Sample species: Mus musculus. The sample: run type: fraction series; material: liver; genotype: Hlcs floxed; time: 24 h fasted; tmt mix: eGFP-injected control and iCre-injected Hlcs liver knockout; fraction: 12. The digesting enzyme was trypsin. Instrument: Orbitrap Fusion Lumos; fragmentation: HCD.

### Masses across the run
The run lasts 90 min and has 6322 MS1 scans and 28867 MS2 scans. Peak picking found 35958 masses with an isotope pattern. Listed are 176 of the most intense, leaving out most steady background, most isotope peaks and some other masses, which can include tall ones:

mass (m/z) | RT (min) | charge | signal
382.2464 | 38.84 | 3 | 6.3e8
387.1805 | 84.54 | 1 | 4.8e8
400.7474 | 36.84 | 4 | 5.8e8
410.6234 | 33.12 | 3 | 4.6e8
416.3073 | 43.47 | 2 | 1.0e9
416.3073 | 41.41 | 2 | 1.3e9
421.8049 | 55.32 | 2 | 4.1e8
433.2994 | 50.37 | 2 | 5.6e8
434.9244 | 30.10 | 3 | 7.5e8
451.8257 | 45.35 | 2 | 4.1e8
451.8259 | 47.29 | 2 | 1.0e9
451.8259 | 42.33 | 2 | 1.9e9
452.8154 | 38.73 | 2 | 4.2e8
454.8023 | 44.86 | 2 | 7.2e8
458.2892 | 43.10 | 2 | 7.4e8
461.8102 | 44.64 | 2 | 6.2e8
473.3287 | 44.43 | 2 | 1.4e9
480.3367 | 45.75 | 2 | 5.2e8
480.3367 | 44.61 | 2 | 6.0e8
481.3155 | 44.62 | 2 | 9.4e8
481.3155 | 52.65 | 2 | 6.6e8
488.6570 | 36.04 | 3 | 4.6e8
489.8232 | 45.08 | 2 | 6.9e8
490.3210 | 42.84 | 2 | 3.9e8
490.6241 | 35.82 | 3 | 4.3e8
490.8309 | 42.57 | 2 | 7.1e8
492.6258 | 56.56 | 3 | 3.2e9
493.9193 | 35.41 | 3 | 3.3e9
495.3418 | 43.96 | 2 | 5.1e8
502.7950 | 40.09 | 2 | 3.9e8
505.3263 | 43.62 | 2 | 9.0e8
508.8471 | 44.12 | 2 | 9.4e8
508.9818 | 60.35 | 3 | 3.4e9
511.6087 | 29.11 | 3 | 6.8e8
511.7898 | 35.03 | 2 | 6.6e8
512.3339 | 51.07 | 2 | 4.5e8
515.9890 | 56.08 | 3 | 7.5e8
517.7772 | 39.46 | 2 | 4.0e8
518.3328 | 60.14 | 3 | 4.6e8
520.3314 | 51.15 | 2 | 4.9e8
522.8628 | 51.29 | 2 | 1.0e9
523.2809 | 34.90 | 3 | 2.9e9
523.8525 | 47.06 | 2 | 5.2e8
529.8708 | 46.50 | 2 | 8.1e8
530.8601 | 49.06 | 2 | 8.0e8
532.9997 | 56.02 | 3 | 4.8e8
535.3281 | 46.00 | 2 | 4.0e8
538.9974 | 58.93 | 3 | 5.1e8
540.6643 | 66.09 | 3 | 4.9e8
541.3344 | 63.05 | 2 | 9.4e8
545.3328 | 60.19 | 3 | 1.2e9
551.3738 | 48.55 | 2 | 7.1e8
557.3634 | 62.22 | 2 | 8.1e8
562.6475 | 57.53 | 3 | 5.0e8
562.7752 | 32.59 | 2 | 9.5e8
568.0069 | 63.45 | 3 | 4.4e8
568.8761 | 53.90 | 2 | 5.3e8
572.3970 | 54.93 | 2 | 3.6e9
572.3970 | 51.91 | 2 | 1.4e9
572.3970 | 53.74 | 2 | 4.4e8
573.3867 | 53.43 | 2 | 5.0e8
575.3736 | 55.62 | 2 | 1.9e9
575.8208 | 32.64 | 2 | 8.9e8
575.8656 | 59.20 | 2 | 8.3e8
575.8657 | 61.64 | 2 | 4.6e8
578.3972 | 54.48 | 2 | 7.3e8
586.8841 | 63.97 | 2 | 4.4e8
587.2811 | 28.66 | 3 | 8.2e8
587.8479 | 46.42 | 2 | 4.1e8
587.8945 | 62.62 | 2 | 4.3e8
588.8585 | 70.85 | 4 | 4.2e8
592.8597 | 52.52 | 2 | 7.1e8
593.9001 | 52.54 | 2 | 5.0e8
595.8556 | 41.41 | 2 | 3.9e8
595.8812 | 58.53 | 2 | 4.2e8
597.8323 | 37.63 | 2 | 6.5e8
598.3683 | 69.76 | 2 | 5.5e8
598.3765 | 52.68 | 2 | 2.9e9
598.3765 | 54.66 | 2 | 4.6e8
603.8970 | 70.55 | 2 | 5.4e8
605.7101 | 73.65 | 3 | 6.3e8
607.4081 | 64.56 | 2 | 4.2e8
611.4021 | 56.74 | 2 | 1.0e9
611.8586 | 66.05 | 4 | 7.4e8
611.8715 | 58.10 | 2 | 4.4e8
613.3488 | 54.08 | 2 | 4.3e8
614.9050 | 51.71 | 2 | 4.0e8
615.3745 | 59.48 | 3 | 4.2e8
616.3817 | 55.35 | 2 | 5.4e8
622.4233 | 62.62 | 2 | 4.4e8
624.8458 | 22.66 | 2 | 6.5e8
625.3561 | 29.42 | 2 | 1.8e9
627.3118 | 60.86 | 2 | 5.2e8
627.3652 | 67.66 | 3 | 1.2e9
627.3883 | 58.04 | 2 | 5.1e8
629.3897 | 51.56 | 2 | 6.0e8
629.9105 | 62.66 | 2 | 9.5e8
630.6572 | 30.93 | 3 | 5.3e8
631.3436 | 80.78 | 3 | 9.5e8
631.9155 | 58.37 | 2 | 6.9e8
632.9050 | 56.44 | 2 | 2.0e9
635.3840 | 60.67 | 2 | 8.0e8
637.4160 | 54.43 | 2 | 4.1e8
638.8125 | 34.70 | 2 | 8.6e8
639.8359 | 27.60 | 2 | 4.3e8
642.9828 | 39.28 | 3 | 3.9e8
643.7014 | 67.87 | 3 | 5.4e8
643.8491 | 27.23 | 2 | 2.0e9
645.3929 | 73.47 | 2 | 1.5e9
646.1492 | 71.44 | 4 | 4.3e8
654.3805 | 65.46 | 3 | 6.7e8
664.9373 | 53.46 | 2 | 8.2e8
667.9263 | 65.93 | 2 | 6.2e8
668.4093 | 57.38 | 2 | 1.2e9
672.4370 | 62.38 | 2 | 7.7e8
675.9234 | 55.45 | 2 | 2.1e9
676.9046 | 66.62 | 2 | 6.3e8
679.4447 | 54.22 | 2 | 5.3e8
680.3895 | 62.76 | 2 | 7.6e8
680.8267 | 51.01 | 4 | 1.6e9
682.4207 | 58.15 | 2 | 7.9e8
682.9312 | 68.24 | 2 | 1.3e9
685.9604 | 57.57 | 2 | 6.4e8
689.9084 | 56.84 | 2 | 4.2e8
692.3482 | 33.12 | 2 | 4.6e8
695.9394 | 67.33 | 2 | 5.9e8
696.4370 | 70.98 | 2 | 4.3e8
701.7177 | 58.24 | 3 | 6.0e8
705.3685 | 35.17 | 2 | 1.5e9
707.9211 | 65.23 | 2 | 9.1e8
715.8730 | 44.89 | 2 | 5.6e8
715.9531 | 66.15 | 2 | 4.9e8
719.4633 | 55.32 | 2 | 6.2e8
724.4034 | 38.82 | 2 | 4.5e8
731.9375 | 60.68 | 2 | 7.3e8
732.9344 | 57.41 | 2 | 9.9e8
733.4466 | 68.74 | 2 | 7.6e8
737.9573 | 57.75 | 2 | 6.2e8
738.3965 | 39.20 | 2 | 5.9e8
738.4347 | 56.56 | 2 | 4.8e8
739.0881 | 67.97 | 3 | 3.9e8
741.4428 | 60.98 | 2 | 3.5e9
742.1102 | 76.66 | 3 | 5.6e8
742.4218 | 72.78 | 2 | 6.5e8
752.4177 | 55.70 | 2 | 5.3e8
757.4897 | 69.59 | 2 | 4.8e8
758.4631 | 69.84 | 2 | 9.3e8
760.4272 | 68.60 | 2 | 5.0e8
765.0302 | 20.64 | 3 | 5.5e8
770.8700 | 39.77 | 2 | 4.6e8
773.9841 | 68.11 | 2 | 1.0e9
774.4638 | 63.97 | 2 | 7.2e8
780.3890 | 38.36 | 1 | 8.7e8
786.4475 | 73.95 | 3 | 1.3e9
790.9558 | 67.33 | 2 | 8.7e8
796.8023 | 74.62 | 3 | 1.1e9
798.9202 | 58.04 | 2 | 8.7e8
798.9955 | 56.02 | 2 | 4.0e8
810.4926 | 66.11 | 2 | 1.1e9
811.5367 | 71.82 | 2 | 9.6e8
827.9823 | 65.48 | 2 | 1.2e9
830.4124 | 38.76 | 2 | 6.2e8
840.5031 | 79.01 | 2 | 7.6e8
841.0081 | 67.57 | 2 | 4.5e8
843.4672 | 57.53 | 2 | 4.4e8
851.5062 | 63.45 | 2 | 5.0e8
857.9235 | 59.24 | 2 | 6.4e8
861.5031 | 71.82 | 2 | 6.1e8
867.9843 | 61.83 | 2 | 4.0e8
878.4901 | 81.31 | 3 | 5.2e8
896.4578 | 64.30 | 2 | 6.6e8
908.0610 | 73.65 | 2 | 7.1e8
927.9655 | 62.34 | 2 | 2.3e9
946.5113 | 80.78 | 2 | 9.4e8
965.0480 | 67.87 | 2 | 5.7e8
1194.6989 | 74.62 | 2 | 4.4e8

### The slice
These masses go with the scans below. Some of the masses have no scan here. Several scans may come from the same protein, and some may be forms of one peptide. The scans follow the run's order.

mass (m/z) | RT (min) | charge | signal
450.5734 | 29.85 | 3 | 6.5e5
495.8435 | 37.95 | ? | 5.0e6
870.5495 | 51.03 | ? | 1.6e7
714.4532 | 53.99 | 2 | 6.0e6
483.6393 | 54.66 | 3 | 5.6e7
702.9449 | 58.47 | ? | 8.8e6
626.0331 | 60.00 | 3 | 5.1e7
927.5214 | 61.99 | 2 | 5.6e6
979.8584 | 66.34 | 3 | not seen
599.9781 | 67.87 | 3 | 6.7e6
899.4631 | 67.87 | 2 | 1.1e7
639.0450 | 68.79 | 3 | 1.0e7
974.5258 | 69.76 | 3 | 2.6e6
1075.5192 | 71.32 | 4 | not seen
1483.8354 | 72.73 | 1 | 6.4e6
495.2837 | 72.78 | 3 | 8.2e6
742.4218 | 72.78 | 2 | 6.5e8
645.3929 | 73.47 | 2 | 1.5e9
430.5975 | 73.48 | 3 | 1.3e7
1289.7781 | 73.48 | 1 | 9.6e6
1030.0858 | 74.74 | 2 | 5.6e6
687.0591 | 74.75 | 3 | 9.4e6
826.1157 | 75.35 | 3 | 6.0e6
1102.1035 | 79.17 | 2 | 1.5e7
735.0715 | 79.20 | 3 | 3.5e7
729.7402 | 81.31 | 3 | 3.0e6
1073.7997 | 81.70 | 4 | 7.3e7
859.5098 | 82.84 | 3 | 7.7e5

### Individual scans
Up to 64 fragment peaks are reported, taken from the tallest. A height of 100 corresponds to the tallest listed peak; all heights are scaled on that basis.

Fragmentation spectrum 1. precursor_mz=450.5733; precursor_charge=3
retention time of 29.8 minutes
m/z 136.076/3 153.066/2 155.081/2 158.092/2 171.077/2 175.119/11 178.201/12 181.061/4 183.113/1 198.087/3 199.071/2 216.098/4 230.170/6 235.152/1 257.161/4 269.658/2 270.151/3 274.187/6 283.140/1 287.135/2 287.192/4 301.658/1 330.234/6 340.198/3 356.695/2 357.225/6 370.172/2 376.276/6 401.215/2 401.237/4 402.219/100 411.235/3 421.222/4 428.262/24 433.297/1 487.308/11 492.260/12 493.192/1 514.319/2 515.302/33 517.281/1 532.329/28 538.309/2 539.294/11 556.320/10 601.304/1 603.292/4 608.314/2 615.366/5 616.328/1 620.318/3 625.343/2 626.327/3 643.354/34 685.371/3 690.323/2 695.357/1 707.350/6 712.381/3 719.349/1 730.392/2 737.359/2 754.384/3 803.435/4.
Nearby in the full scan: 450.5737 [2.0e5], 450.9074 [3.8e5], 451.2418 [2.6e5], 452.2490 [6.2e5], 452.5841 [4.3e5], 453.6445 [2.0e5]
Assignments: {"b2": 402.22, "y6-64": 643.35, "b3": 515.30, "y4-64": 428.26, "y4": 492.26, "y1": 175.12, "a3": 487.31, "y5-64": 556.32, "cleaved tag": 230.17, "y2": 274.19, "y6": 707.35, "y3-64": 357.23, "b1": 287.19, "y3": 421.22, "internal QS": 216.10, "y5-17": 603.29, "y2-17": 257.16, "internal QS-18": 198.09, "y5": 620.32, "b5-18": 712.38, "internal SQA": 287.14, "y1-17": 158.09, "b5": 730.39, "y6-17": 690.32}
Possible peptides:
- [TMT6plex]-GDLQSQAM[Oxidation]VR: 0.99
From: Collagen alpha-1(XIV) chain (Col14a1, Q80X19)

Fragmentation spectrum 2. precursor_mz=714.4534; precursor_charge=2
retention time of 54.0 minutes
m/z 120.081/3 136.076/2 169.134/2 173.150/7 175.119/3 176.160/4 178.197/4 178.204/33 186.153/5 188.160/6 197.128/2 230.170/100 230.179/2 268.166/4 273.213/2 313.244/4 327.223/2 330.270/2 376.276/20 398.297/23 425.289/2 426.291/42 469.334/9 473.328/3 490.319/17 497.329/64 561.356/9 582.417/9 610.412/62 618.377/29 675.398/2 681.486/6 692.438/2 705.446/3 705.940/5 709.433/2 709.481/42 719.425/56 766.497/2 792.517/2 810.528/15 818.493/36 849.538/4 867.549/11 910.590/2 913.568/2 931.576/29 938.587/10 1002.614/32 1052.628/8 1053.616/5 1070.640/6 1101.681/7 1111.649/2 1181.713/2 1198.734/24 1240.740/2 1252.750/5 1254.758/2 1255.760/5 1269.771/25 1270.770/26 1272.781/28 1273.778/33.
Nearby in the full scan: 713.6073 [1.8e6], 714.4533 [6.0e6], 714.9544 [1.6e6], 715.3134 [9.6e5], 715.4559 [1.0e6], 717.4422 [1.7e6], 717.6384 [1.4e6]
Assignments: {"cleaved tag": 230.17, "b3": 497.33, "b4": 610.41, "y5": 719.43, "b5": 709.48, "b2": 426.29, "y6": 818.49, "y8": 1002.61, "y4": 618.38, "y7": 931.58, "a2": 398.30, "y1": 376.28, "y2": 490.32, "b6": 810.53, "b7": 867.55, "b8": 938.59, "y3": 561.36, "a3": 469.33, "a4": 582.42, "b9": 1052.63, "y9": 1101.68, "a5": 681.49, "p-17^2+": 705.94, "b7-18": 849.54, "p-18^2+": 705.45, "b6-18": 792.52, "b1": 327.22, "a8": 910.59, "y7-18": 913.57}
Possible peptides:
- [TMT6plex]-PVALVTGANK[TMT6plex]: 0.99
From: Carbonyl reductase [NADPH] 1 (Cbr1, P48758)

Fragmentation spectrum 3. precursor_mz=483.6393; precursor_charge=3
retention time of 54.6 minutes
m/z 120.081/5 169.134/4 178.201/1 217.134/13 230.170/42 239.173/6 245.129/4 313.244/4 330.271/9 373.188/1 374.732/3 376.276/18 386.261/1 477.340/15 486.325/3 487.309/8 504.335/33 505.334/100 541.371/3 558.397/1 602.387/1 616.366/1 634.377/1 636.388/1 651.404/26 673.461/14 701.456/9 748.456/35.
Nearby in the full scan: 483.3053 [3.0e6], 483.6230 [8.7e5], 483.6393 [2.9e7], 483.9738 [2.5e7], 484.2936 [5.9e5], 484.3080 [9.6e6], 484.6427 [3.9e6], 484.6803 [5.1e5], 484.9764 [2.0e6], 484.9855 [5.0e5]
Assignments: {"b2": 505.33, "cleaved tag": 230.17, "y4": 748.46, "y2": 504.34, "y3": 651.40, "y1": 376.28, "a2": 477.34, "a4": 673.46, "internal FP-28": 217.13, "b4": 701.46, "a1": 330.27, "y2-17": 487.31, "imm(F)": 120.08, "internal FP": 245.13, "y4^2+": 374.73, "y2-18": 486.33, "internal PFQ": 373.19, "b3": 602.39, "y3-17": 634.38}
Possible peptides:
- K[TMT6plex]FPVPFQK[TMT6plex]: 0.65
- [TMT6plex]-KFPVPFQK[TMT6plex]: 0.30
Localization is not certain.
From: UDP-glucuronosyltransferase 1A1 (Ugt1a1, Q63886)

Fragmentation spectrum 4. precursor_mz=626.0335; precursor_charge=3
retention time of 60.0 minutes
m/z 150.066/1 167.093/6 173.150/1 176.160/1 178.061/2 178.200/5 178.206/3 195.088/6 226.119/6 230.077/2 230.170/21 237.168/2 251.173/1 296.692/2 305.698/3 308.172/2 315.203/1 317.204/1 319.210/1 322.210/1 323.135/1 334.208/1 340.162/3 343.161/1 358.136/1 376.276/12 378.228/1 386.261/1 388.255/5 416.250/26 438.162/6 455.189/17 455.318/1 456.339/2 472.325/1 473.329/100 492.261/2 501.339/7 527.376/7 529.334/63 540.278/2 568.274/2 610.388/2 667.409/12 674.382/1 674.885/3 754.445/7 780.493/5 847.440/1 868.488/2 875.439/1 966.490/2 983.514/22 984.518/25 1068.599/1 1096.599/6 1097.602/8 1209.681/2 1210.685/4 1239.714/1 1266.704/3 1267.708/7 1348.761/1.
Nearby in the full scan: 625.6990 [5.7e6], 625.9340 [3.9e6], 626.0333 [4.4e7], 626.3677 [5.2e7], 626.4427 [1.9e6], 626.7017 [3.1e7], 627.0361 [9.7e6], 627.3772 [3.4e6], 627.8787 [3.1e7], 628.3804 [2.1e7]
Assignments: {"y2": 473.33, "b2": 529.33, "b1": 416.25, "b6 isotope": 984.52, "b6": 983.51, "cleaved tag": 230.17, "internal PQND": 455.19, "y1": 376.28, "y4": 667.41, "a2": 501.34, "b4": 754.45, "internal GH-28": 167.09, "b7": 1096.60, "internal PQ": 226.12, "internal GH": 195.09, "a1": 388.26, "y5": 780.49, "b8 isotope": 1210.69, "b9": 1266.70, "y3^2+": 305.70, "internal PQN": 340.16, "b8": 1209.68, "y3": 610.39, "internal PQNDL": 568.27, "internal ND": 230.08, "y2^2+": 237.17, "internal LGH": 308.17, "b6-17": 966.49, "b5": 868.49, "internal NDL": 343.16, "y10^2+": 674.38, "internal QND": 358.14, "y2-18": 455.32, "a7": 1068.60, "y4^2+": 334.21}
Possible peptides:
- [TMT6plex]-WLPQNDLLGHPK[TMT6plex]: 0.60
- [TMT6plex]-WIPQNDLLGHPK[TMT6plex]: 0.40
I/L variants: identical fragment masses.
From: UDP-glucuronosyltransferase 1A1 (Ugt1a1, Q63886) (or a close relative)

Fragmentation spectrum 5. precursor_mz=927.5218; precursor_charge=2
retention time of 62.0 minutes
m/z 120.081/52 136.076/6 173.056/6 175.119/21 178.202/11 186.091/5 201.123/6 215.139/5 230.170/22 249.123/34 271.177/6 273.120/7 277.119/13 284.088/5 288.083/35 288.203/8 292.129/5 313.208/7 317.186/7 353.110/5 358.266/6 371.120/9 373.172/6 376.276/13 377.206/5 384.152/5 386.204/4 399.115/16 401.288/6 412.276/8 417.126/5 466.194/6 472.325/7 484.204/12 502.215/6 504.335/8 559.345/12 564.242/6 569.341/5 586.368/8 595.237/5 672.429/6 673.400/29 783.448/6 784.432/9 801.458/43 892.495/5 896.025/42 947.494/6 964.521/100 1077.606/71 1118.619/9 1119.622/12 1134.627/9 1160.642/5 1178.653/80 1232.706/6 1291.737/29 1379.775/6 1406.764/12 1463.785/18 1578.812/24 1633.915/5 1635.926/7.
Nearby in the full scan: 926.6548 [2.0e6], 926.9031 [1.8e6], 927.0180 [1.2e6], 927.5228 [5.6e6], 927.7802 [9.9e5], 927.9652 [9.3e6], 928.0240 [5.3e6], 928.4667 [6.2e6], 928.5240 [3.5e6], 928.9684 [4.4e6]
Assignments: {"b8": 1077.61, "imm(F)": 120.08, "cleaved tag": 230.17, "y1": 376.28, "y8 isotope": 1119.62, "b3-64": 559.35, "y8": 1118.62, "b2-64": 412.28, "y2": 504.34, "b4-64": 672.43, "y1-18": 358.27, "b1": 377.21}
Possible peptides:
- [TMT6plex]-M[Oxidation]VFIGGINC[Carbamidomethyl]LQK[TMT6plex]: 0.40
From: UDP-glucuronosyltransferase 1A1 (Ugt1a1, Q63886) (or a close relative), if the peptide is right

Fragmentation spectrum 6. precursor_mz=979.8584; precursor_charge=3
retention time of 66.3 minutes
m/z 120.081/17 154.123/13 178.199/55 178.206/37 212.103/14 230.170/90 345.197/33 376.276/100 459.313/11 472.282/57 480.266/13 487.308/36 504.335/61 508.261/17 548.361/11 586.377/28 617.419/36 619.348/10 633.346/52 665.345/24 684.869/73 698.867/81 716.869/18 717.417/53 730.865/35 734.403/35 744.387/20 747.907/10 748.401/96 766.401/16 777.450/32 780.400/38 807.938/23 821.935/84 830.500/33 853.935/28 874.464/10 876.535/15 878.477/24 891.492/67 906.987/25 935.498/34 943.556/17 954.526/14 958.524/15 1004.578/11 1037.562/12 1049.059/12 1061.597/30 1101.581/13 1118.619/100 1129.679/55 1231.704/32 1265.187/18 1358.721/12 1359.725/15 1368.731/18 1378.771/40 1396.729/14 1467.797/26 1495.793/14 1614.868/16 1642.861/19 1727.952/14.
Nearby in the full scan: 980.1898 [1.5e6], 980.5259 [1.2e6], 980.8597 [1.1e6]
Assignments: {"y8": 1118.62, "y1": 376.28, "cleaved tag": 230.17, "y5": 891.49, "y2": 504.34, "y10": 1378.77, "b11^2+": 780.40, "y2-17": 487.31, "y3": 617.42, "b10^2+": 730.87, "b1": 345.20, "y9": 1231.70, "y4": 777.45, "y7": 1061.60, "b12^2+": 853.94, "b9^2+": 665.35, "b4-17": 744.39, "b12-64": 1642.86, "imm(F)": 120.08, "b2": 508.26, "p-64^3+": 958.52, "b6-17": 954.53, "b10-64": 1396.73, "b11-64": 1495.79, "a2": 480.27, "y6": 1004.58, "y5-17": 874.46}
Possible peptides:
- [TMT6plex]-DYPRPIM[Oxidation]PNMVFIGGINC[Carbamidomethyl]LQK[TMT6plex]: 0.95
From: UDP-glucuronosyltransferase 1A1 (Ugt1a1, Q63886)

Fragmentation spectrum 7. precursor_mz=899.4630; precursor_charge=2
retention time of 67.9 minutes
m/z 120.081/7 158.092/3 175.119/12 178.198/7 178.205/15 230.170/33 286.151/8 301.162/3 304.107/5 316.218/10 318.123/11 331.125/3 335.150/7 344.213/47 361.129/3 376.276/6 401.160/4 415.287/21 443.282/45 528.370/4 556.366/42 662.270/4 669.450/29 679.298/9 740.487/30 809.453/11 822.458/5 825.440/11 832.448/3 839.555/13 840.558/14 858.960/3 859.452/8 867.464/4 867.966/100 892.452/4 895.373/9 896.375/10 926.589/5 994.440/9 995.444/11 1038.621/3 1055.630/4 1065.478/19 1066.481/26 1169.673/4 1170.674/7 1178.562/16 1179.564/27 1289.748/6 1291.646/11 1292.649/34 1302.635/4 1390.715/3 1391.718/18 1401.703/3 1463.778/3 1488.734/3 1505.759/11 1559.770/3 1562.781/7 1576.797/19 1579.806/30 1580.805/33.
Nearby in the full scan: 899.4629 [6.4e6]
Assignments: {"b1": 344.21, "b2": 443.28, "b3": 556.37, "cleaved tag": 230.17, "b5": 740.49, "b4": 669.45, "a2": 415.29, "y9-64": 1065.48, "y10-64": 1178.56, "b6 isotope": 840.56, "b6": 839.56, "y1": 175.12, "y2-17": 318.12, "y8-64 isotope": 995.44, "y11-64": 1291.65, "y7-64 isotope": 896.38, "a1": 316.22, "y5-64": 679.30, "y8-64": 994.44, "y7-64": 895.37, "y2": 335.15, "imm(F)": 120.08, "b7": 926.59, "b9": 1169.67, "a3": 528.37, "b8": 1055.63, "p-64^2+": 867.46, "y1-17": 158.09, "internal SEN": 331.13, "y12-64": 1390.72, "b11": 1463.78}
Possible peptides:
- [TMT6plex]-NVLLAVSENFM[Oxidation]C[Carbamidomethyl]R: 0.99
From: UDP-glucuronosyltransferase 1A1 (Ugt1a1, Q63886)

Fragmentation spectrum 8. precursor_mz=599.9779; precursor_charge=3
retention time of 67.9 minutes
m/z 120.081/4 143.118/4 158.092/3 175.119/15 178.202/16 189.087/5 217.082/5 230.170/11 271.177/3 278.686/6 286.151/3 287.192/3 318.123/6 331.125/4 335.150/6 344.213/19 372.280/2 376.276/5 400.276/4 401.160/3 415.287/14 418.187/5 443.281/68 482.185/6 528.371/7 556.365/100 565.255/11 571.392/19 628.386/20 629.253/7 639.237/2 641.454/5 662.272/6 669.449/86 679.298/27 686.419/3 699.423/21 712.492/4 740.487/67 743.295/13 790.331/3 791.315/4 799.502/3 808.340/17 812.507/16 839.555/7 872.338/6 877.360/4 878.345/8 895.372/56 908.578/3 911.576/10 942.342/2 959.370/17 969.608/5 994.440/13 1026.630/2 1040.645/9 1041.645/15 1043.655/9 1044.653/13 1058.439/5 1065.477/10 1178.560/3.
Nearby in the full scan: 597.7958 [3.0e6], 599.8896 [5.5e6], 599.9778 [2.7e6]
The same neutral mass as scan 7, at another charge and at about the same time. The peaks in common include scan 7's b1, b2, b3, b4, b5, b6, y1 and y2.
Assignments: {"b3": 556.37, "b4": 669.45, "b2": 443.28, "b5": 740.49, "y7-64": 895.37, "y5-64": 679.30, "b1": 344.21, "y7": 959.37, "y6-64": 808.34, "y1": 175.12, "a2": 415.29, "y8-64": 994.44, "y5": 743.30, "y4-64": 565.26, "cleaved tag": 230.17, "y9-64": 1065.48, "b6": 839.56, "a3": 528.37, "y4": 629.25, "y2": 335.15, "y3": 482.19, "y6": 872.34, "y2-17": 318.12, "y3-64": 418.19, "internal SE": 217.08, "internal SE-28": 189.09, "a4": 641.45, "y8": 1058.44, "imm(F)": 120.08, "a5": 712.49, "internal SEN": 331.13, "y1-17": 158.09, "b7-18": 908.58, "y10-64": 1178.56, "y7-17": 942.34}
Possible peptides:
- [TMT6plex]-NVLLAVSENFM[Oxidation]C[Carbamidomethyl]R: 0.99
From: UDP-glucuronosyltransferase 1A1 (Ugt1a1, Q63886)

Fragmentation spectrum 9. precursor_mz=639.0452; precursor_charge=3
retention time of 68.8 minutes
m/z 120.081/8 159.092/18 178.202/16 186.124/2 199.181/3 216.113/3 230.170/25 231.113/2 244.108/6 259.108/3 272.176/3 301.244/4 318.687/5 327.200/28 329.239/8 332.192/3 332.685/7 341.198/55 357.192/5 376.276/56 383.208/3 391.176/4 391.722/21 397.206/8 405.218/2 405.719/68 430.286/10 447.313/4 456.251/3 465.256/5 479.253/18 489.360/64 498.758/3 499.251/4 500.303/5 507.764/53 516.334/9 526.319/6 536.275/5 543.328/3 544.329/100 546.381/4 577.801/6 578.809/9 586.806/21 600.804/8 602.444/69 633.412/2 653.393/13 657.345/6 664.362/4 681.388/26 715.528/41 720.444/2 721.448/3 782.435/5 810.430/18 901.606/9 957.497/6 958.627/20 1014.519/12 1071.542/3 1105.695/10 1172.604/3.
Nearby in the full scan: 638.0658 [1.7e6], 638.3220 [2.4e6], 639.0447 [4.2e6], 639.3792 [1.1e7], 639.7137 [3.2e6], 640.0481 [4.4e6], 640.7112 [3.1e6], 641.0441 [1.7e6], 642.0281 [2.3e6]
Assignments: {"b3": 544.33, "y3": 602.44, "b5^2+": 405.72, "y2": 489.36, "y1": 376.28, "b4^2+": 341.20, "b7^2+": 507.76, "y4": 715.53, "b4": 681.39, "cleaved tag": 230.17, "y6": 958.63, "imm(W)": 159.09, "b5": 810.43, "b6^2+": 479.25, "a4": 653.39, "b7": 1014.52, "y7": 1105.70, "b2": 430.29, "a3": 516.33, "y5": 901.61, "b1": 329.24, "imm(F)": 120.08, "b5-17^2+": 397.21, "b8^2+": 600.80, "b4-17^2+": 332.69, "b3-18": 526.32, "b9^2+": 657.35, "internal GW": 244.11, "b6": 957.50, "a5": 782.44, "internal GWL": 357.19, "b7-17^2+": 499.25, "b4-17": 664.36, "a1": 301.24, "internal FGW": 391.18, "internal GW-28": 216.11, "b7-18^2+": 498.76, "b4-18^2+": 332.19}
Possible peptides:
- [TMT6plex]-VTNHEFGWLLLK[TMT6plex]: 0.99
From: Carboxylesterase 3A (Ces3a, Q63880) (or a close relative)

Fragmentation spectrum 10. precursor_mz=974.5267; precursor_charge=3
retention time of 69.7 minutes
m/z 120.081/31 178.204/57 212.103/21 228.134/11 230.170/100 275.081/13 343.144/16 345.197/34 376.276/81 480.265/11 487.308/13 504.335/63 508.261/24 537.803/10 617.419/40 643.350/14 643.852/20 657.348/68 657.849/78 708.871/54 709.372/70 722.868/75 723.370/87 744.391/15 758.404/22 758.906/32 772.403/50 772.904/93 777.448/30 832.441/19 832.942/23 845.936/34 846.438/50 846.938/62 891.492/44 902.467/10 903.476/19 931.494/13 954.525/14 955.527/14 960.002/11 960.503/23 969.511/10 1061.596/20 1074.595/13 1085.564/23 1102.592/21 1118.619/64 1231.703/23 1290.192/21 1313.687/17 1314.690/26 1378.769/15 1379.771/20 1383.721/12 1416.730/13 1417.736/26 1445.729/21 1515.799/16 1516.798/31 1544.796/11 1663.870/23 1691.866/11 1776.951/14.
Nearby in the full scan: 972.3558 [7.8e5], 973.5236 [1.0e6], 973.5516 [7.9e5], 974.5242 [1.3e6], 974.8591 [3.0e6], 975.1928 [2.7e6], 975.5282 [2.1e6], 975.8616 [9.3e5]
Against scan 6, the neutral mass is about 16.00 Da lighter. The peaks in common include scan 6's y2, y3, y4, y5, y7, y8, y9 and y10. Shifted by that mass, divided by the ion's charge: scan 6's b9^2+ to 657.35, b10^2+ to 722.87, b11^2+ to 772.40, b12^2+ to 845.94.
Assignments: {"cleaved tag": 230.17, "b11^2+ isotope": 772.90, "b10^2+ isotope": 723.37, "y1": 376.28, "b9^2+ isotope": 657.85, "b10^2+": 722.87, "b9^2+": 657.35, "y8": 1118.62, "y2": 504.34, "b12^2+ 2nd isotope": 846.94, "b12^2+ isotope": 846.44, "b11^2+": 772.40, "y5": 891.49, "y3": 617.42, "b12^2+": 845.94, "b1": 345.20, "imm(F)": 120.08, "y4": 777.45, "b9 isotope": 1314.69, "b2": 508.26, "y9": 1231.70, "b7-17": 1085.56, "b7": 1102.59, "internal PN": 212.10, "y10 isotope": 1379.77, "y7": 1061.60, "b9": 1313.69, "internal MPN": 343.14, "y10": 1378.77, "b4-17": 744.39, "b6-17 isotope": 955.53, "b6-17": 954.53, "y2-17": 487.31, "internal NC[Carbamidomethyl]": 275.08, "a7": 1074.60, "internal IN": 228.13, "a2": 480.27}
Possible peptides:
- [TMT6plex]-DYPRPIMPNMVFIGGINC[Carbamidomethyl]LQK[TMT6plex]: 0.99
From: UDP-glucuronosyltransferase 1A1 (Ugt1a1, Q63886)

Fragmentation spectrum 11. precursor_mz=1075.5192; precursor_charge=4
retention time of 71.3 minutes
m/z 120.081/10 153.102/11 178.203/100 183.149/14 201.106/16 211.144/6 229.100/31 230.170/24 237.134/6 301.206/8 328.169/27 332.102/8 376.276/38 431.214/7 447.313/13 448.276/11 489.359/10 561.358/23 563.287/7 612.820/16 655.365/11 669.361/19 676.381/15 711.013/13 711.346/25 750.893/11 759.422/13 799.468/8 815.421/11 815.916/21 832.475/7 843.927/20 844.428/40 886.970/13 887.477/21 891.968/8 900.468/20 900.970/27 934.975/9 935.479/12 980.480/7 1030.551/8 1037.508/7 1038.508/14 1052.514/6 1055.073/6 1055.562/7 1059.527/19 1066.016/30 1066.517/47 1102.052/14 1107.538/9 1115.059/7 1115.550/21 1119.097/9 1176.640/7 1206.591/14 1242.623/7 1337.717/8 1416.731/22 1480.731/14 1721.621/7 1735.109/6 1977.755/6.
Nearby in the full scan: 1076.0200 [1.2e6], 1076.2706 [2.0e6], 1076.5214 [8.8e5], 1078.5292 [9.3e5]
Assignments: {"b18^2+ isotope": 1066.52, "b14^2+ isotope": 844.43, "y1": 376.28, "b18^2+": 1066.02, "b15^2+ isotope": 900.97, "internal VPM": 328.17, "b18^3+ isotope": 711.35, "cleaved tag": 230.17, "b3": 561.36, "b19^2+": 1115.55, "b15^2+": 900.47, "b14^2+": 843.93, "b11^2+": 669.36, "p-64^4+": 1059.53, "b10^2+": 612.82, "y4": 676.38, "y2": 447.31, "b18^3+": 711.01, "y6": 935.48, "b2": 448.28, "b12^2+": 750.89, "b13^2+": 815.42, "imm(F)": 120.08, "y8": 1107.54, "internal C[Carbamidomethyl]NG": 332.10, "b11": 1337.72, "b1": 301.21, "b5": 799.47, "b8": 1030.55, "b16^2+": 980.48, "b17^2+": 1037.51}
Possible peptides:
- [TMT6plex]-AFITHSGSHGIYEGIC[Carbamidomethyl]NGVPMVMM[Oxidation]PLFGDQMDNAK[TMT6plex]: 0.35
- [TMT6plex]-AFITHSGSHGIYEGIC[Carbamidomethyl]NGVPMVM[Oxidation]MPLFGDQMDNAK[TMT6plex]: 0.30
- [TMT6plex]-AFITHSGSHGIYEGIC[Carbamidomethyl]NGVPM[Oxidation]VMMPLFGDQMDNAK[TMT6plex]: 0.30
Localization is not certain.
From: UDP-glucuronosyltransferase 1A1 (Ugt1a1, Q63886) (or a close relative)

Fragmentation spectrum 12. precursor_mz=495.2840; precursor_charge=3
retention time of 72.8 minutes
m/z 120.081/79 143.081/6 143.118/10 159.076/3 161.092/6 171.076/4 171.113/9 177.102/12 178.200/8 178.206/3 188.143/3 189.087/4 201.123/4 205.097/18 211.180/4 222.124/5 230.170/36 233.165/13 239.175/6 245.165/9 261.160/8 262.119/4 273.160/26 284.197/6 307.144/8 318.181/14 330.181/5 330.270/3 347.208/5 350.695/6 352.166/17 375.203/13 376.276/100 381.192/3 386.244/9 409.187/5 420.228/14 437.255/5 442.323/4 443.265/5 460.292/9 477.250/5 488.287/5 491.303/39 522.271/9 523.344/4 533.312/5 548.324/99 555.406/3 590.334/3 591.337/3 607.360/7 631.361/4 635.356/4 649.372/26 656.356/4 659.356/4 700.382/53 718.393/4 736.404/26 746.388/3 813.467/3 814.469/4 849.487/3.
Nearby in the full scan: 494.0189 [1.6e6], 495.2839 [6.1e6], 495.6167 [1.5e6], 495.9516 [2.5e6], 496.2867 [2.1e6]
Assignments: {"y1": 376.28, "y3": 548.32, "imm(F)": 120.08, "y2": 491.30, "cleaved tag": 230.17, "y4": 649.37, "y5": 736.40, "internal FG": 205.10, "internal FGF": 352.17, "internal GIF": 318.18, "internal GIFG": 375.20, "internal IF-28": 233.17, "internal FG-28": 177.10, "a2": 143.12, "a5": 460.29, "b2": 171.11, "internal IF": 261.16, "a6": 607.36, "b3": 284.20, "internal ST-28": 161.09, "b5": 488.29, "y4-18": 631.36, "internal ST-18": 171.08, "y5-18": 718.39, "b6": 635.36, "internal LS": 201.12, "internal ST": 189.09, "internal TG": 159.08, "y6": 849.49}
Possible peptides:
- LGIFGFLSTGDK[TMT6plex]: 0.99
From: Carboxylesterase 3A (Ces3a, Q63880) (or a close relative)

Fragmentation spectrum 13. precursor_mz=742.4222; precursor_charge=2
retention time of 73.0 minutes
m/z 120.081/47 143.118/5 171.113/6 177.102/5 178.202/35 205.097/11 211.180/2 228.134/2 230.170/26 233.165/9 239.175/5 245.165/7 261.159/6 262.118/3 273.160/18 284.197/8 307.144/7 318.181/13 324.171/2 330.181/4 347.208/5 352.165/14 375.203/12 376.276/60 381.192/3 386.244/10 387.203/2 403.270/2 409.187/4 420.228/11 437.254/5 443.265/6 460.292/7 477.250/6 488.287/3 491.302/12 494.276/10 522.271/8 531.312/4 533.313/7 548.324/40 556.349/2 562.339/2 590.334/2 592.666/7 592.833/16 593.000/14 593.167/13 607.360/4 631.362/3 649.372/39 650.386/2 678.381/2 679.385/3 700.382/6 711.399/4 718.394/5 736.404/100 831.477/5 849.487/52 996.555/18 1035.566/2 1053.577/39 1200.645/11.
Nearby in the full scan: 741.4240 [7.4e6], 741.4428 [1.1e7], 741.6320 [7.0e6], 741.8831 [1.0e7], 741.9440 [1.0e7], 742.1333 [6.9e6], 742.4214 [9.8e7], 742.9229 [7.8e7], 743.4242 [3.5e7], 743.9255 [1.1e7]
Same neutral mass as scan 12, in a different charge state and at about the same time. The peaks in common include that scan's b3, b5, y1, y2, y3, y4, y5 and y6.
Assignments: {"y5": 736.40, "y1": 376.28, "y6": 849.49, "imm(F)": 120.08, "y3": 548.32, "y4": 649.37, "y8": 1053.58, "cleaved tag": 230.17, "y7": 996.56, "internal FGF": 352.17, "internal GIF": 318.18, "y2": 491.30, "internal GIFG": 375.20, "internal FG": 205.10, "y9": 1200.65, "internal IF-28": 233.17, "b3": 284.20, "a5": 460.29, "internal IF": 261.16, "b2": 171.11, "y6-18": 831.48, "a2": 143.12, "internal FG-28": 177.10, "y5-18": 718.39, "y4-18": 631.36, "b5": 488.29, "y8-18": 1035.57}
Possible peptides:
- LGIFGFLSTGDK[TMT6plex]: 0.99
From: Carboxylesterase 3A (Ces3a, Q63880) (or a close relative)

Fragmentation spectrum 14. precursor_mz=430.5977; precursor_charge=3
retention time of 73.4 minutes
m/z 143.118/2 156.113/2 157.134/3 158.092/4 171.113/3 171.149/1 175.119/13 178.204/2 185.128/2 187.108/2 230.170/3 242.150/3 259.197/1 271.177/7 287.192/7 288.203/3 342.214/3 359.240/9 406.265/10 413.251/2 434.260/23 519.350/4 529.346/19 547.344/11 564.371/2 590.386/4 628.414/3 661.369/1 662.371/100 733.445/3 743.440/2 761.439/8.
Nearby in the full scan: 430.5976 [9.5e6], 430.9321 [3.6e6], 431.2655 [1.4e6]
Assignments: {"b4": 662.37, "b2": 434.26, "y5": 529.35, "y1": 175.12, "b3": 547.34, "a2": 406.27, "y3": 359.24, "b5": 761.44, "y2-17": 271.18, "b1": 287.19, "y1-17": 158.09, "a3": 519.35, "a5": 733.45, "cleaved tag": 230.17, "y3-17": 342.21, "y6": 628.41, "internal VAA": 242.15, "internal VA": 171.11, "internal AL-28": 157.13, "y2": 288.20, "y4-17": 413.25, "internal VA-28": 143.12, "internal AL": 185.13, "y7": 743.44, "a1": 259.20}
Possible peptides:
- [TMT6plex]-GFLDVVAALR: 0.99
From: Carboxylesterase 3A (Ces3a, Q63880) (or a close relative)

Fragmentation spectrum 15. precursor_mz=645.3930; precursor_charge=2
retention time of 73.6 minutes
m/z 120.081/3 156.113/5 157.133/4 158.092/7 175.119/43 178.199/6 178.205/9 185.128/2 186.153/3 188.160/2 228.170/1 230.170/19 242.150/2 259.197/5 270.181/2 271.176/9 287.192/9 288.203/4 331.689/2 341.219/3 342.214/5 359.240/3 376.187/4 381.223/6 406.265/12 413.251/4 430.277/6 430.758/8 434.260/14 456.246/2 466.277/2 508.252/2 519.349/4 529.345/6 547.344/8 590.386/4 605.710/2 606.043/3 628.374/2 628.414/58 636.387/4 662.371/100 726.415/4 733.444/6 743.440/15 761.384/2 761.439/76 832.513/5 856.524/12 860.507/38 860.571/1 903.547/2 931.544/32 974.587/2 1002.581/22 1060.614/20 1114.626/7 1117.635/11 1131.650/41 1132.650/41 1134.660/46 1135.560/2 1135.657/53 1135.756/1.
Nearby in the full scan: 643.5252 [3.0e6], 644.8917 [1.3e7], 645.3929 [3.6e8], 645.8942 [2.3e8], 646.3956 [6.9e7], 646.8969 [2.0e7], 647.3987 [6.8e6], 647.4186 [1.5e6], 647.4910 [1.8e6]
The same neutral mass as scan 14, at another charge and at about the same time. Recurring here: scan 14's b4, b5, y1, y2, y3, y5, y6 and y7.
Assignments: {"b4": 662.37, "b5": 761.44, "y6": 628.41, "y1": 175.12, "b6": 860.51, "b7": 931.54, "b8": 1002.58, "cleaved tag": 230.17, "y7": 743.44, "b2": 434.26, "a2": 406.27, "y8": 856.52, "b1": 287.19, "y2-17": 271.18, "b3": 547.34, "y1-17": 158.09, "y5": 529.35, "a5": 733.44, "y4": 430.28, "y3-17": 342.21, "a6": 832.51, "a1": 259.20, "y4-17": 413.25, "p-18^2+": 636.39, "y7-17": 726.42, "a3": 519.35, "y2": 288.20, "internal FLD": 376.19, "internal AL-28": 157.13, "y3": 359.24, "imm(F)": 120.08, "internal VVAA": 341.22, "internal AL": 185.13, "a7": 903.55, "internal VVA": 270.18, "a8": 974.59, "internal VAA": 242.15}
Possible peptides:
- [TMT6plex]-GFLDVVAALR: 0.99
From: Carboxylesterase 3A (Ces3a, Q63880) (or a close relative)

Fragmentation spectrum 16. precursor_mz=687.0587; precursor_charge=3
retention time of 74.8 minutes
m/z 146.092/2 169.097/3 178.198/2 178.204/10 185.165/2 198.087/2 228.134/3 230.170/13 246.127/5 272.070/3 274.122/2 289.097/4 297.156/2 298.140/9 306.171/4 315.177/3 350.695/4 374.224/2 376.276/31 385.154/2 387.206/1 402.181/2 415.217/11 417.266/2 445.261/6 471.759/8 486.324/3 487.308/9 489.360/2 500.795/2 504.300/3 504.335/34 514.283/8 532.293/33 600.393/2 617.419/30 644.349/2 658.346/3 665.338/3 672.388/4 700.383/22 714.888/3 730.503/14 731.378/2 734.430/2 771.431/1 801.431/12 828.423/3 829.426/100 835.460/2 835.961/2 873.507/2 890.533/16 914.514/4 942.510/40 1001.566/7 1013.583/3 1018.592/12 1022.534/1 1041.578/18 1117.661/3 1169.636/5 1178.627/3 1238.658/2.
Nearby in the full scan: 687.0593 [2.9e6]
Assignments: {"b7": 829.43, "b8": 942.51, "y2": 504.34, "b4": 532.29, "y1": 376.28, "y3": 617.42, "b6": 700.38, "b9": 1041.58, "y5": 890.53, "y4": 730.50, "cleaved tag": 230.17, "y6": 1018.59, "a7": 801.43, "y2-17": 487.31, "internal PAE": 298.14, "b4-18": 514.28, "y6-17": 1001.57, "b3": 445.26, "internal C[Carbamidomethyl]L-28": 246.13, "b10": 1169.64, "a8": 914.51, "a6": 672.39, "internal QC[Carbamidomethyl]": 289.10, "internal VQ": 228.13, "a4": 504.30, "internal PA": 169.10, "y7": 1117.66, "y2-18": 486.32, "a9": 1013.58, "internal QC[Carbamidomethyl]L": 402.18, "internal C[Carbamidomethyl]L": 274.12, "y5-17": 873.51, "a3": 417.27, "b2": 374.22, "y3-17": 600.39, "internal C[Carbamidomethyl]LL": 387.21}
Possible peptides:
- [TMT6plex]-GSASPAELVQC[Carbamidomethyl]LLQK[TMT6plex]: 0.99
From: Carboxylesterase 3A (Ces3a, Q63880) (or a close relative)

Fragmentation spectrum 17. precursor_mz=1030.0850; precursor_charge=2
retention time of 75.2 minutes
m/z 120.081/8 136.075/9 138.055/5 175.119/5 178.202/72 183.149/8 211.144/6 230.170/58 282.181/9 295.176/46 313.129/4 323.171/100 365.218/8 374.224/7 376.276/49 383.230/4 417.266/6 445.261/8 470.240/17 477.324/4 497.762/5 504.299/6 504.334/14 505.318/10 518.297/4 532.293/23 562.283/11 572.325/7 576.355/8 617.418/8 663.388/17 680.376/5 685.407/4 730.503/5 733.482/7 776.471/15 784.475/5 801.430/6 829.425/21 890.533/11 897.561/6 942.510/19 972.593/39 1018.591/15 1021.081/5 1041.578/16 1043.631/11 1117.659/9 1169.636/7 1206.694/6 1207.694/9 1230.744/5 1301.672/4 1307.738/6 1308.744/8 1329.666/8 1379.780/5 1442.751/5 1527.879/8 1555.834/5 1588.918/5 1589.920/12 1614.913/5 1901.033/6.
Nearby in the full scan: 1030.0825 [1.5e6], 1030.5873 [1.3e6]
The same neutral mass as scan 16, in a different charge state and at about the same time. The peaks in common include that scan's b10, y1, y2, y3, y4, y5, y6 and y7.
Assignments: {"cleaved tag": 230.17, "y1": 376.28, "b4": 532.29, "b7": 829.43, "b8": 942.51, "b9": 1041.58, "y6": 1018.59, "y2": 504.33, "y5": 890.53, "y7": 1117.66, "y3": 617.42, "y11": 1527.88, "b3": 445.26, "b11": 1329.67, "b2": 374.22, "b10": 1169.64, "a4": 504.30, "a3": 417.27, "a7": 801.43, "p-18^2+": 1021.08, "y8": 1230.74, "y4": 730.50, "b13": 1555.83, "y12": 1614.91, "b12": 1442.75, "a11": 1301.67}
Possible peptides:
- [TMT6plex]-GSASPAELVQC[Carbamidomethyl]LLQK[TMT6plex]: 0.99
From: Carboxylesterase 3A (Ces3a, Q63880) (or a close relative)

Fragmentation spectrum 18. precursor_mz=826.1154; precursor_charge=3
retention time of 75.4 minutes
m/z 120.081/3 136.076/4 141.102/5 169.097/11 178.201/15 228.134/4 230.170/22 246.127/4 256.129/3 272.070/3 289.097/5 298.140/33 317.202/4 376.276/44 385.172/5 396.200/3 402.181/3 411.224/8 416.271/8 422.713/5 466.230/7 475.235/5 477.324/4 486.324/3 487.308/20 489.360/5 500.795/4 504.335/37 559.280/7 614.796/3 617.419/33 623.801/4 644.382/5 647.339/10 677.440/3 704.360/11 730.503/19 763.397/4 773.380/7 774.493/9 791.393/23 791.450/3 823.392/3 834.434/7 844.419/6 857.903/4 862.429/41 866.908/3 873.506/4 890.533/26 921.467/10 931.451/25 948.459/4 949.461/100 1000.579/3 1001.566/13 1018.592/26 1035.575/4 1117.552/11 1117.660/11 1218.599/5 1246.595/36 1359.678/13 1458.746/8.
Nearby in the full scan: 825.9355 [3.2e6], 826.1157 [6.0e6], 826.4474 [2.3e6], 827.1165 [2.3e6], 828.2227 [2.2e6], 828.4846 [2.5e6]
Against scan 17, this peptide measures about 417.17 Da heavier. Recurring here: scan 17's y1, y2, y3, y4, y5, y6 and y7. Shifted by that mass: scan 17's b2 to 791.39 (b6 here), b3 to 862.43 (b7 here), b4 to 949.46 (b8 here), b7 to 1246.60 (b11 here), b8 to 1359.68 (b12 here).
Assignments: {"b8": 949.46, "y1": 376.28, "b7": 862.43, "y2": 504.34, "b11": 1246.60, "y3": 617.42, "internal PAE": 298.14, "y6": 1018.59, "y5": 890.53, "b8-18": 931.45, "b6": 791.39, "cleaved tag": 230.17, "b3": 487.31, "y4": 730.50, "b12": 1359.68, "y6-17": 1001.57, "b10": 1117.55, "internal PA": 169.10, "y7": 1117.66, "b5": 704.36, "a8": 921.47, "b4": 647.34, "internal PAEL": 411.22, "b13": 1458.75, "b2": 416.27, "b6-18": 773.38, "a7": 834.43, "b7-18": 844.42, "internal QC[Carbamidomethyl]": 289.10, "internal PA-28": 141.10, "internal SPAE": 385.17, "a11": 1218.60, "a6": 763.40, "internal VQ": 228.13, "b1": 317.20, "y5-17": 873.51, "y2-18": 486.32, "internal QC[Carbamidomethyl]L": 402.18, "internal ASP": 256.13}
Possible peptides:
- [TMT6plex]-SVAC[Carbamidomethyl]GSASPAELVQC[Carbamidomethyl]LLQK[TMT6plex]: 0.99
From: Carboxylesterase 3A (Ces3a, Q63880) (or a close relative)

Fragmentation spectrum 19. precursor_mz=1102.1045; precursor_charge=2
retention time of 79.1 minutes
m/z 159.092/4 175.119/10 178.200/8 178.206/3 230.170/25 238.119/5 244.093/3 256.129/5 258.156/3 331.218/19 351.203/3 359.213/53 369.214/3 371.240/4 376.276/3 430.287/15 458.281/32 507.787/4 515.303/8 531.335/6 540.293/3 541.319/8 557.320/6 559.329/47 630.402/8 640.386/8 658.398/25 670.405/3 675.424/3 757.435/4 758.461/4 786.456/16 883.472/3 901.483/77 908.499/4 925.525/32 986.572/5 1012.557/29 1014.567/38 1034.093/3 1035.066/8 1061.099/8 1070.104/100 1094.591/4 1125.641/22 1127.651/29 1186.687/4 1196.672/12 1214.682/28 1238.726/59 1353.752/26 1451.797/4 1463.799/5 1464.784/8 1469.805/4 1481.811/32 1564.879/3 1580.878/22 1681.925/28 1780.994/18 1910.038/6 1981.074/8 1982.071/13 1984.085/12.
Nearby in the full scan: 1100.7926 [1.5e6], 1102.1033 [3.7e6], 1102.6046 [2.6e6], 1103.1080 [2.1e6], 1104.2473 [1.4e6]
Assignments: {"p-64^2+": 1070.10, "b6": 901.48, "y11-64": 1238.73, "b1": 359.21, "b3": 559.33, "b7": 1014.57, "b2": 458.28, "y8-64": 925.53, "y13-64": 1481.81, "y9-64": 1012.56, "b8": 1127.65, "y15-64": 1681.93, "b9": 1214.68, "y12-64": 1353.75, "b4": 658.40, "cleaved tag": 230.17, "y10-64": 1125.64, "y14-64": 1580.88, "a1": 331.22, "y16-64": 1780.99, "b5": 786.46, "a2": 430.29, "b9-18": 1196.67, "y1": 175.12, "b4-18": 640.39, "a4": 630.40, "b3-18": 541.32, "y4-64": 557.32, "a3": 531.34, "internal SPA": 256.13, "internal SPA-18": 238.12, "a7": 986.57, "a9": 1186.69, "a5": 758.46, "b12-18": 1451.80, "imm(W)": 159.09, "y6-64": 757.44, "b12": 1469.81, "y3-64": 371.24, "y2-64": 258.16, "internal QD": 244.09, "y5-64": 670.41, "internal LSPA": 369.21, "b13-18": 1564.88, "b6-18": 883.47}
Possible peptides:
- [TMT6plex]-EVTVQDLLSPASIWLM[Oxidation]R: 0.99
From: UDP-glucuronosyltransferase 1A1 (Ugt1a1, Q63886)

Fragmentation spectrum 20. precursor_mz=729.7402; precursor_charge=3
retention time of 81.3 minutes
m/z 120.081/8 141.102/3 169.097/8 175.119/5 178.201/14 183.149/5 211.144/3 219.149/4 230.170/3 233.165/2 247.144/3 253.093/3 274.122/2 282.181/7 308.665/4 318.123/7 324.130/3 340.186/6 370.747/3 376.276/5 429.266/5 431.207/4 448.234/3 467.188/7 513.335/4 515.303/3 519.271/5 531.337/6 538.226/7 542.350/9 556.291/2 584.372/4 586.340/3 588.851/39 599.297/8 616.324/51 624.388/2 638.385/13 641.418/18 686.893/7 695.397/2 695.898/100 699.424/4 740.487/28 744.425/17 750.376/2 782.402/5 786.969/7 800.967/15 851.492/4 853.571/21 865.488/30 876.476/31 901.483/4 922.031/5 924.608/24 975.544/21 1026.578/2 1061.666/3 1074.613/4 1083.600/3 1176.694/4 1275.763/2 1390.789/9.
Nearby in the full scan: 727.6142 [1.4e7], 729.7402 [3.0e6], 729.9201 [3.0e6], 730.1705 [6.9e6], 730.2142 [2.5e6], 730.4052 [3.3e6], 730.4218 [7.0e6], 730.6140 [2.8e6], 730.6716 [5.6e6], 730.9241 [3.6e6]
Assignments: {"y7": 876.48, "a3": 531.34, "y1": 175.12, "b6": 901.48, "cleaved tag": 230.17}
Possible peptides:
- [TMT6plex]-EVTVQDLLSPASIWLMR: 0.60
From: UDP-glucuronosyltransferase 1A1 (Ugt1a1, Q63886), if the peptide is right

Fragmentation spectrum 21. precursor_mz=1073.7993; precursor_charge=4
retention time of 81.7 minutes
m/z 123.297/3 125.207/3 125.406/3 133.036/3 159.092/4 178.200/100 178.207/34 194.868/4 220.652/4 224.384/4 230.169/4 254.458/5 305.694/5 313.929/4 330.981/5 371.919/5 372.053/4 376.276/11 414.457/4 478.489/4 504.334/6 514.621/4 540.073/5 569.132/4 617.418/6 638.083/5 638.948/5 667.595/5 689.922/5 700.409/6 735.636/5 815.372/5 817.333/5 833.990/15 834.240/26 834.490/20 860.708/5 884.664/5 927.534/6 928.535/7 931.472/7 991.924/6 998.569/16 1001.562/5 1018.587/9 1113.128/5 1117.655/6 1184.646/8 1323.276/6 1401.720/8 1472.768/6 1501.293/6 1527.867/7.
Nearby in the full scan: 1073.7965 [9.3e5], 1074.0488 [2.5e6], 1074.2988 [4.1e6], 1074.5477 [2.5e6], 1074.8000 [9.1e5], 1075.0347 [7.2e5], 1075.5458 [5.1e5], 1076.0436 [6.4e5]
Relative to scan 18, the neutral mass is about 1815.84 Da heavier. The peaks in common include scan 18's y1, y2, y3, y6 and y7.
Assignments: {"b7": 998.57, "y1": 376.28, "y6": 1018.59, "b8": 1184.65, "b6 isotope": 928.54, "y11": 1527.87, "y7": 1117.66, "y3": 617.42, "b4": 700.41, "b6": 927.53, "y2": 504.33, "y6-17": 1001.56, "imm(W)": 159.09, "cleaved tag": 230.17}
Possible peptides:
- [TMT6plex]-ILEDLNAWSEAQNFANSVAC[Carbamidomethyl]GSASPAELVQC[Carbamidomethyl]LLQK[TMT6plex]: 0.90
From: Carboxylesterase 3A (Ces3a, Q63880)

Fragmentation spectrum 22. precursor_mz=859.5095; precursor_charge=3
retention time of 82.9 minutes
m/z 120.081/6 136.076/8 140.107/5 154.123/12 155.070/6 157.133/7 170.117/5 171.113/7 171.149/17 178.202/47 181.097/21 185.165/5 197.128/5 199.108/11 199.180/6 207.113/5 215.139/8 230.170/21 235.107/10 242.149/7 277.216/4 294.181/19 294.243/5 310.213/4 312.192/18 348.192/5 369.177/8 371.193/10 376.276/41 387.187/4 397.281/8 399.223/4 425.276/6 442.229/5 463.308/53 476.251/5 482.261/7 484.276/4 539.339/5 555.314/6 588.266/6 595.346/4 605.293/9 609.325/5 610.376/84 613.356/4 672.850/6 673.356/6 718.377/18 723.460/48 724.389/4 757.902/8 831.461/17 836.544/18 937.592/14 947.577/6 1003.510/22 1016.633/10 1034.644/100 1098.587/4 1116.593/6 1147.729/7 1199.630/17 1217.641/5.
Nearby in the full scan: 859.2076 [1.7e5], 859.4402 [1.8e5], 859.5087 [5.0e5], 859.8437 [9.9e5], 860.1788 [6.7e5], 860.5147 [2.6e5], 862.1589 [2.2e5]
Assignments: {"y7": 1034.64, "y3": 610.38, "y2": 463.31, "y4": 723.46, "y1": 376.28, "b9": 1003.51, "internal PT-18": 181.10, "cleaved tag": 230.17, "internal IPT-18": 294.18, "y5": 836.54, "b6": 718.38, "internal IPT": 312.19, "b7": 831.46, "b11-18": 1199.63, "y6": 937.59, "internal PT": 199.11, "y7-18": 1016.63, "internal LQE": 371.19, "b2": 235.11, "b5": 605.29, "imm(Y)": 136.08, "internal IT": 215.14, "internal LG": 171.11, "y8": 1147.73, "internal LQ": 242.15, "b10": 1116.59, "imm(F)": 120.08, "internal IPTL": 425.28, "b5-17": 588.27, "a2": 207.11, "b3": 348.19, "b11": 1217.64, "b4": 476.25, "internal ALQE": 442.23, "internal IT-18": 197.13, "internal LLGD": 399.22, "b10-18": 1098.59, "internal VIP": 310.21, "internal LQEL": 484.28, "internal GDIT": 387.19}
Possible peptides:
- YALQELLGDITLVIPTLIFSK[TMT6plex]: 0.99
From: Carboxylesterase 3A (Ces3a, Q63880)

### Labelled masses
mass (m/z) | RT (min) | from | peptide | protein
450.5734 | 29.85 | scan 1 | [TMT6plex]-GDLQSQAM[Oxidation]VR | Col14a1
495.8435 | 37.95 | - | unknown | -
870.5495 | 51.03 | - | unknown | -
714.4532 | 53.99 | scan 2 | [TMT6plex]-PVALVTGANK[TMT6plex] | Cbr1
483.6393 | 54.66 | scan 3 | K[TMT6plex]FPVPFQK[TMT6plex] (site uncertain) | Ugt1a1
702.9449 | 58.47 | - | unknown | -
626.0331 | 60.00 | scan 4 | [TMT6plex]-WLPQNDLLGHPK[TMT6plex] (I or L uncertain) | Ugt1a1 (or a close relative)
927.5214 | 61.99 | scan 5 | [TMT6plex]-M[Oxidation]VFIGGINC[Carbamidomethyl]LQK[TMT6plex] (only a guess) | Ugt1a1 (or a close relative), if the peptide is right
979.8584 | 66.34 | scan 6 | [TMT6plex]-DYPRPIM[Oxidation]PNMVFIGGINC[Carbamidomethyl]LQK[TMT6plex] | Ugt1a1
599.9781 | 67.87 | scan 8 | [TMT6plex]-NVLLAVSENFM[Oxidation]C[Carbamidomethyl]R | Ugt1a1
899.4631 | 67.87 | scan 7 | [TMT6plex]-NVLLAVSENFM[Oxidation]C[Carbamidomethyl]R | Ugt1a1
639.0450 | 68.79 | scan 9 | [TMT6plex]-VTNHEFGWLLLK[TMT6plex] | Ces3a (or a close relative)
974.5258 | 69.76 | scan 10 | [TMT6plex]-DYPRPIMPNMVFIGGINC[Carbamidomethyl]LQK[TMT6plex] | Ugt1a1
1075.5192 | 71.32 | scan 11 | [TMT6plex]-AFITHSGSHGIYEGIC[Carbamidomethyl]NGVPMVMM[Oxidation]PLFGDQMDNAK[TMT6plex] (site uncertain) | Ugt1a1 (or a close relative)
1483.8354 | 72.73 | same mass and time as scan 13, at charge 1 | LGIFGFLSTGDK[TMT6plex] | Ces3a (or a close relative)
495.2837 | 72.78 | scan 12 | LGIFGFLSTGDK[TMT6plex] | Ces3a (or a close relative)
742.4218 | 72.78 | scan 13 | LGIFGFLSTGDK[TMT6plex] | Ces3a (or a close relative)
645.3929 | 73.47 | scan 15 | [TMT6plex]-GFLDVVAALR | Ces3a (or a close relative)
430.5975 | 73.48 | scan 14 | [TMT6plex]-GFLDVVAALR | Ces3a (or a close relative)
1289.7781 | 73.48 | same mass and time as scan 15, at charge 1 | [TMT6plex]-GFLDVVAALR | Ces3a (or a close relative)
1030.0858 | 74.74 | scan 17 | [TMT6plex]-GSASPAELVQC[Carbamidomethyl]LLQK[TMT6plex] | Ces3a (or a close relative)
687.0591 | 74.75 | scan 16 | [TMT6plex]-GSASPAELVQC[Carbamidomethyl]LLQK[TMT6plex] | Ces3a (or a close relative)
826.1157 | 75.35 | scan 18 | [TMT6plex]-SVAC[Carbamidomethyl]GSASPAELVQC[Carbamidomethyl]LLQK[TMT6plex] | Ces3a (or a close relative)
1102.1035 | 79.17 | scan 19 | [TMT6plex]-EVTVQDLLSPASIWLM[Oxidation]R | Ugt1a1
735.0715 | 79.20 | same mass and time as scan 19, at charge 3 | [TMT6plex]-EVTVQDLLSPASIWLM[Oxidation]R | Ugt1a1
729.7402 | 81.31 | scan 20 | [TMT6plex]-EVTVQDLLSPASIWLMR (uncertain) | Ugt1a1, if the peptide is right
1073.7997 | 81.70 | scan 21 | [TMT6plex]-ILEDLNAWSEAQNFANSVAC[Carbamidomethyl]GSASPAELVQC[Carbamidomethyl]LLQK[TMT6plex] | Ces3a
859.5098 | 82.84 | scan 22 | YALQELLGDITLVIPTLIFSK[TMT6plex] | Ces3a

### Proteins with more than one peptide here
- Scans 3, 4, 6, 7, 8, 10, 11 and 19: 6 peptides of UDP-glucuronosyltransferase 1A1 (Ugt1a1, Q63886). These scans cover residues 80-87, 214-226, 243-259, 265-285, 356-367 and 370-404 of its 535 residues. 2 of the peptides could also come from a close relative. Scans 5 and 20 may belong here too.
- Scans 9, 12, 13, 14, 15, 16, 17, 18, 21 and 22: 7 peptides of Carboxylesterase 3A (Ces3a, Q63880). These scans cover residues 183-194, 201-210, 265-299, 343-354 and 407-427 of its 571 residues. 5 of the peptides could also come from a close relative.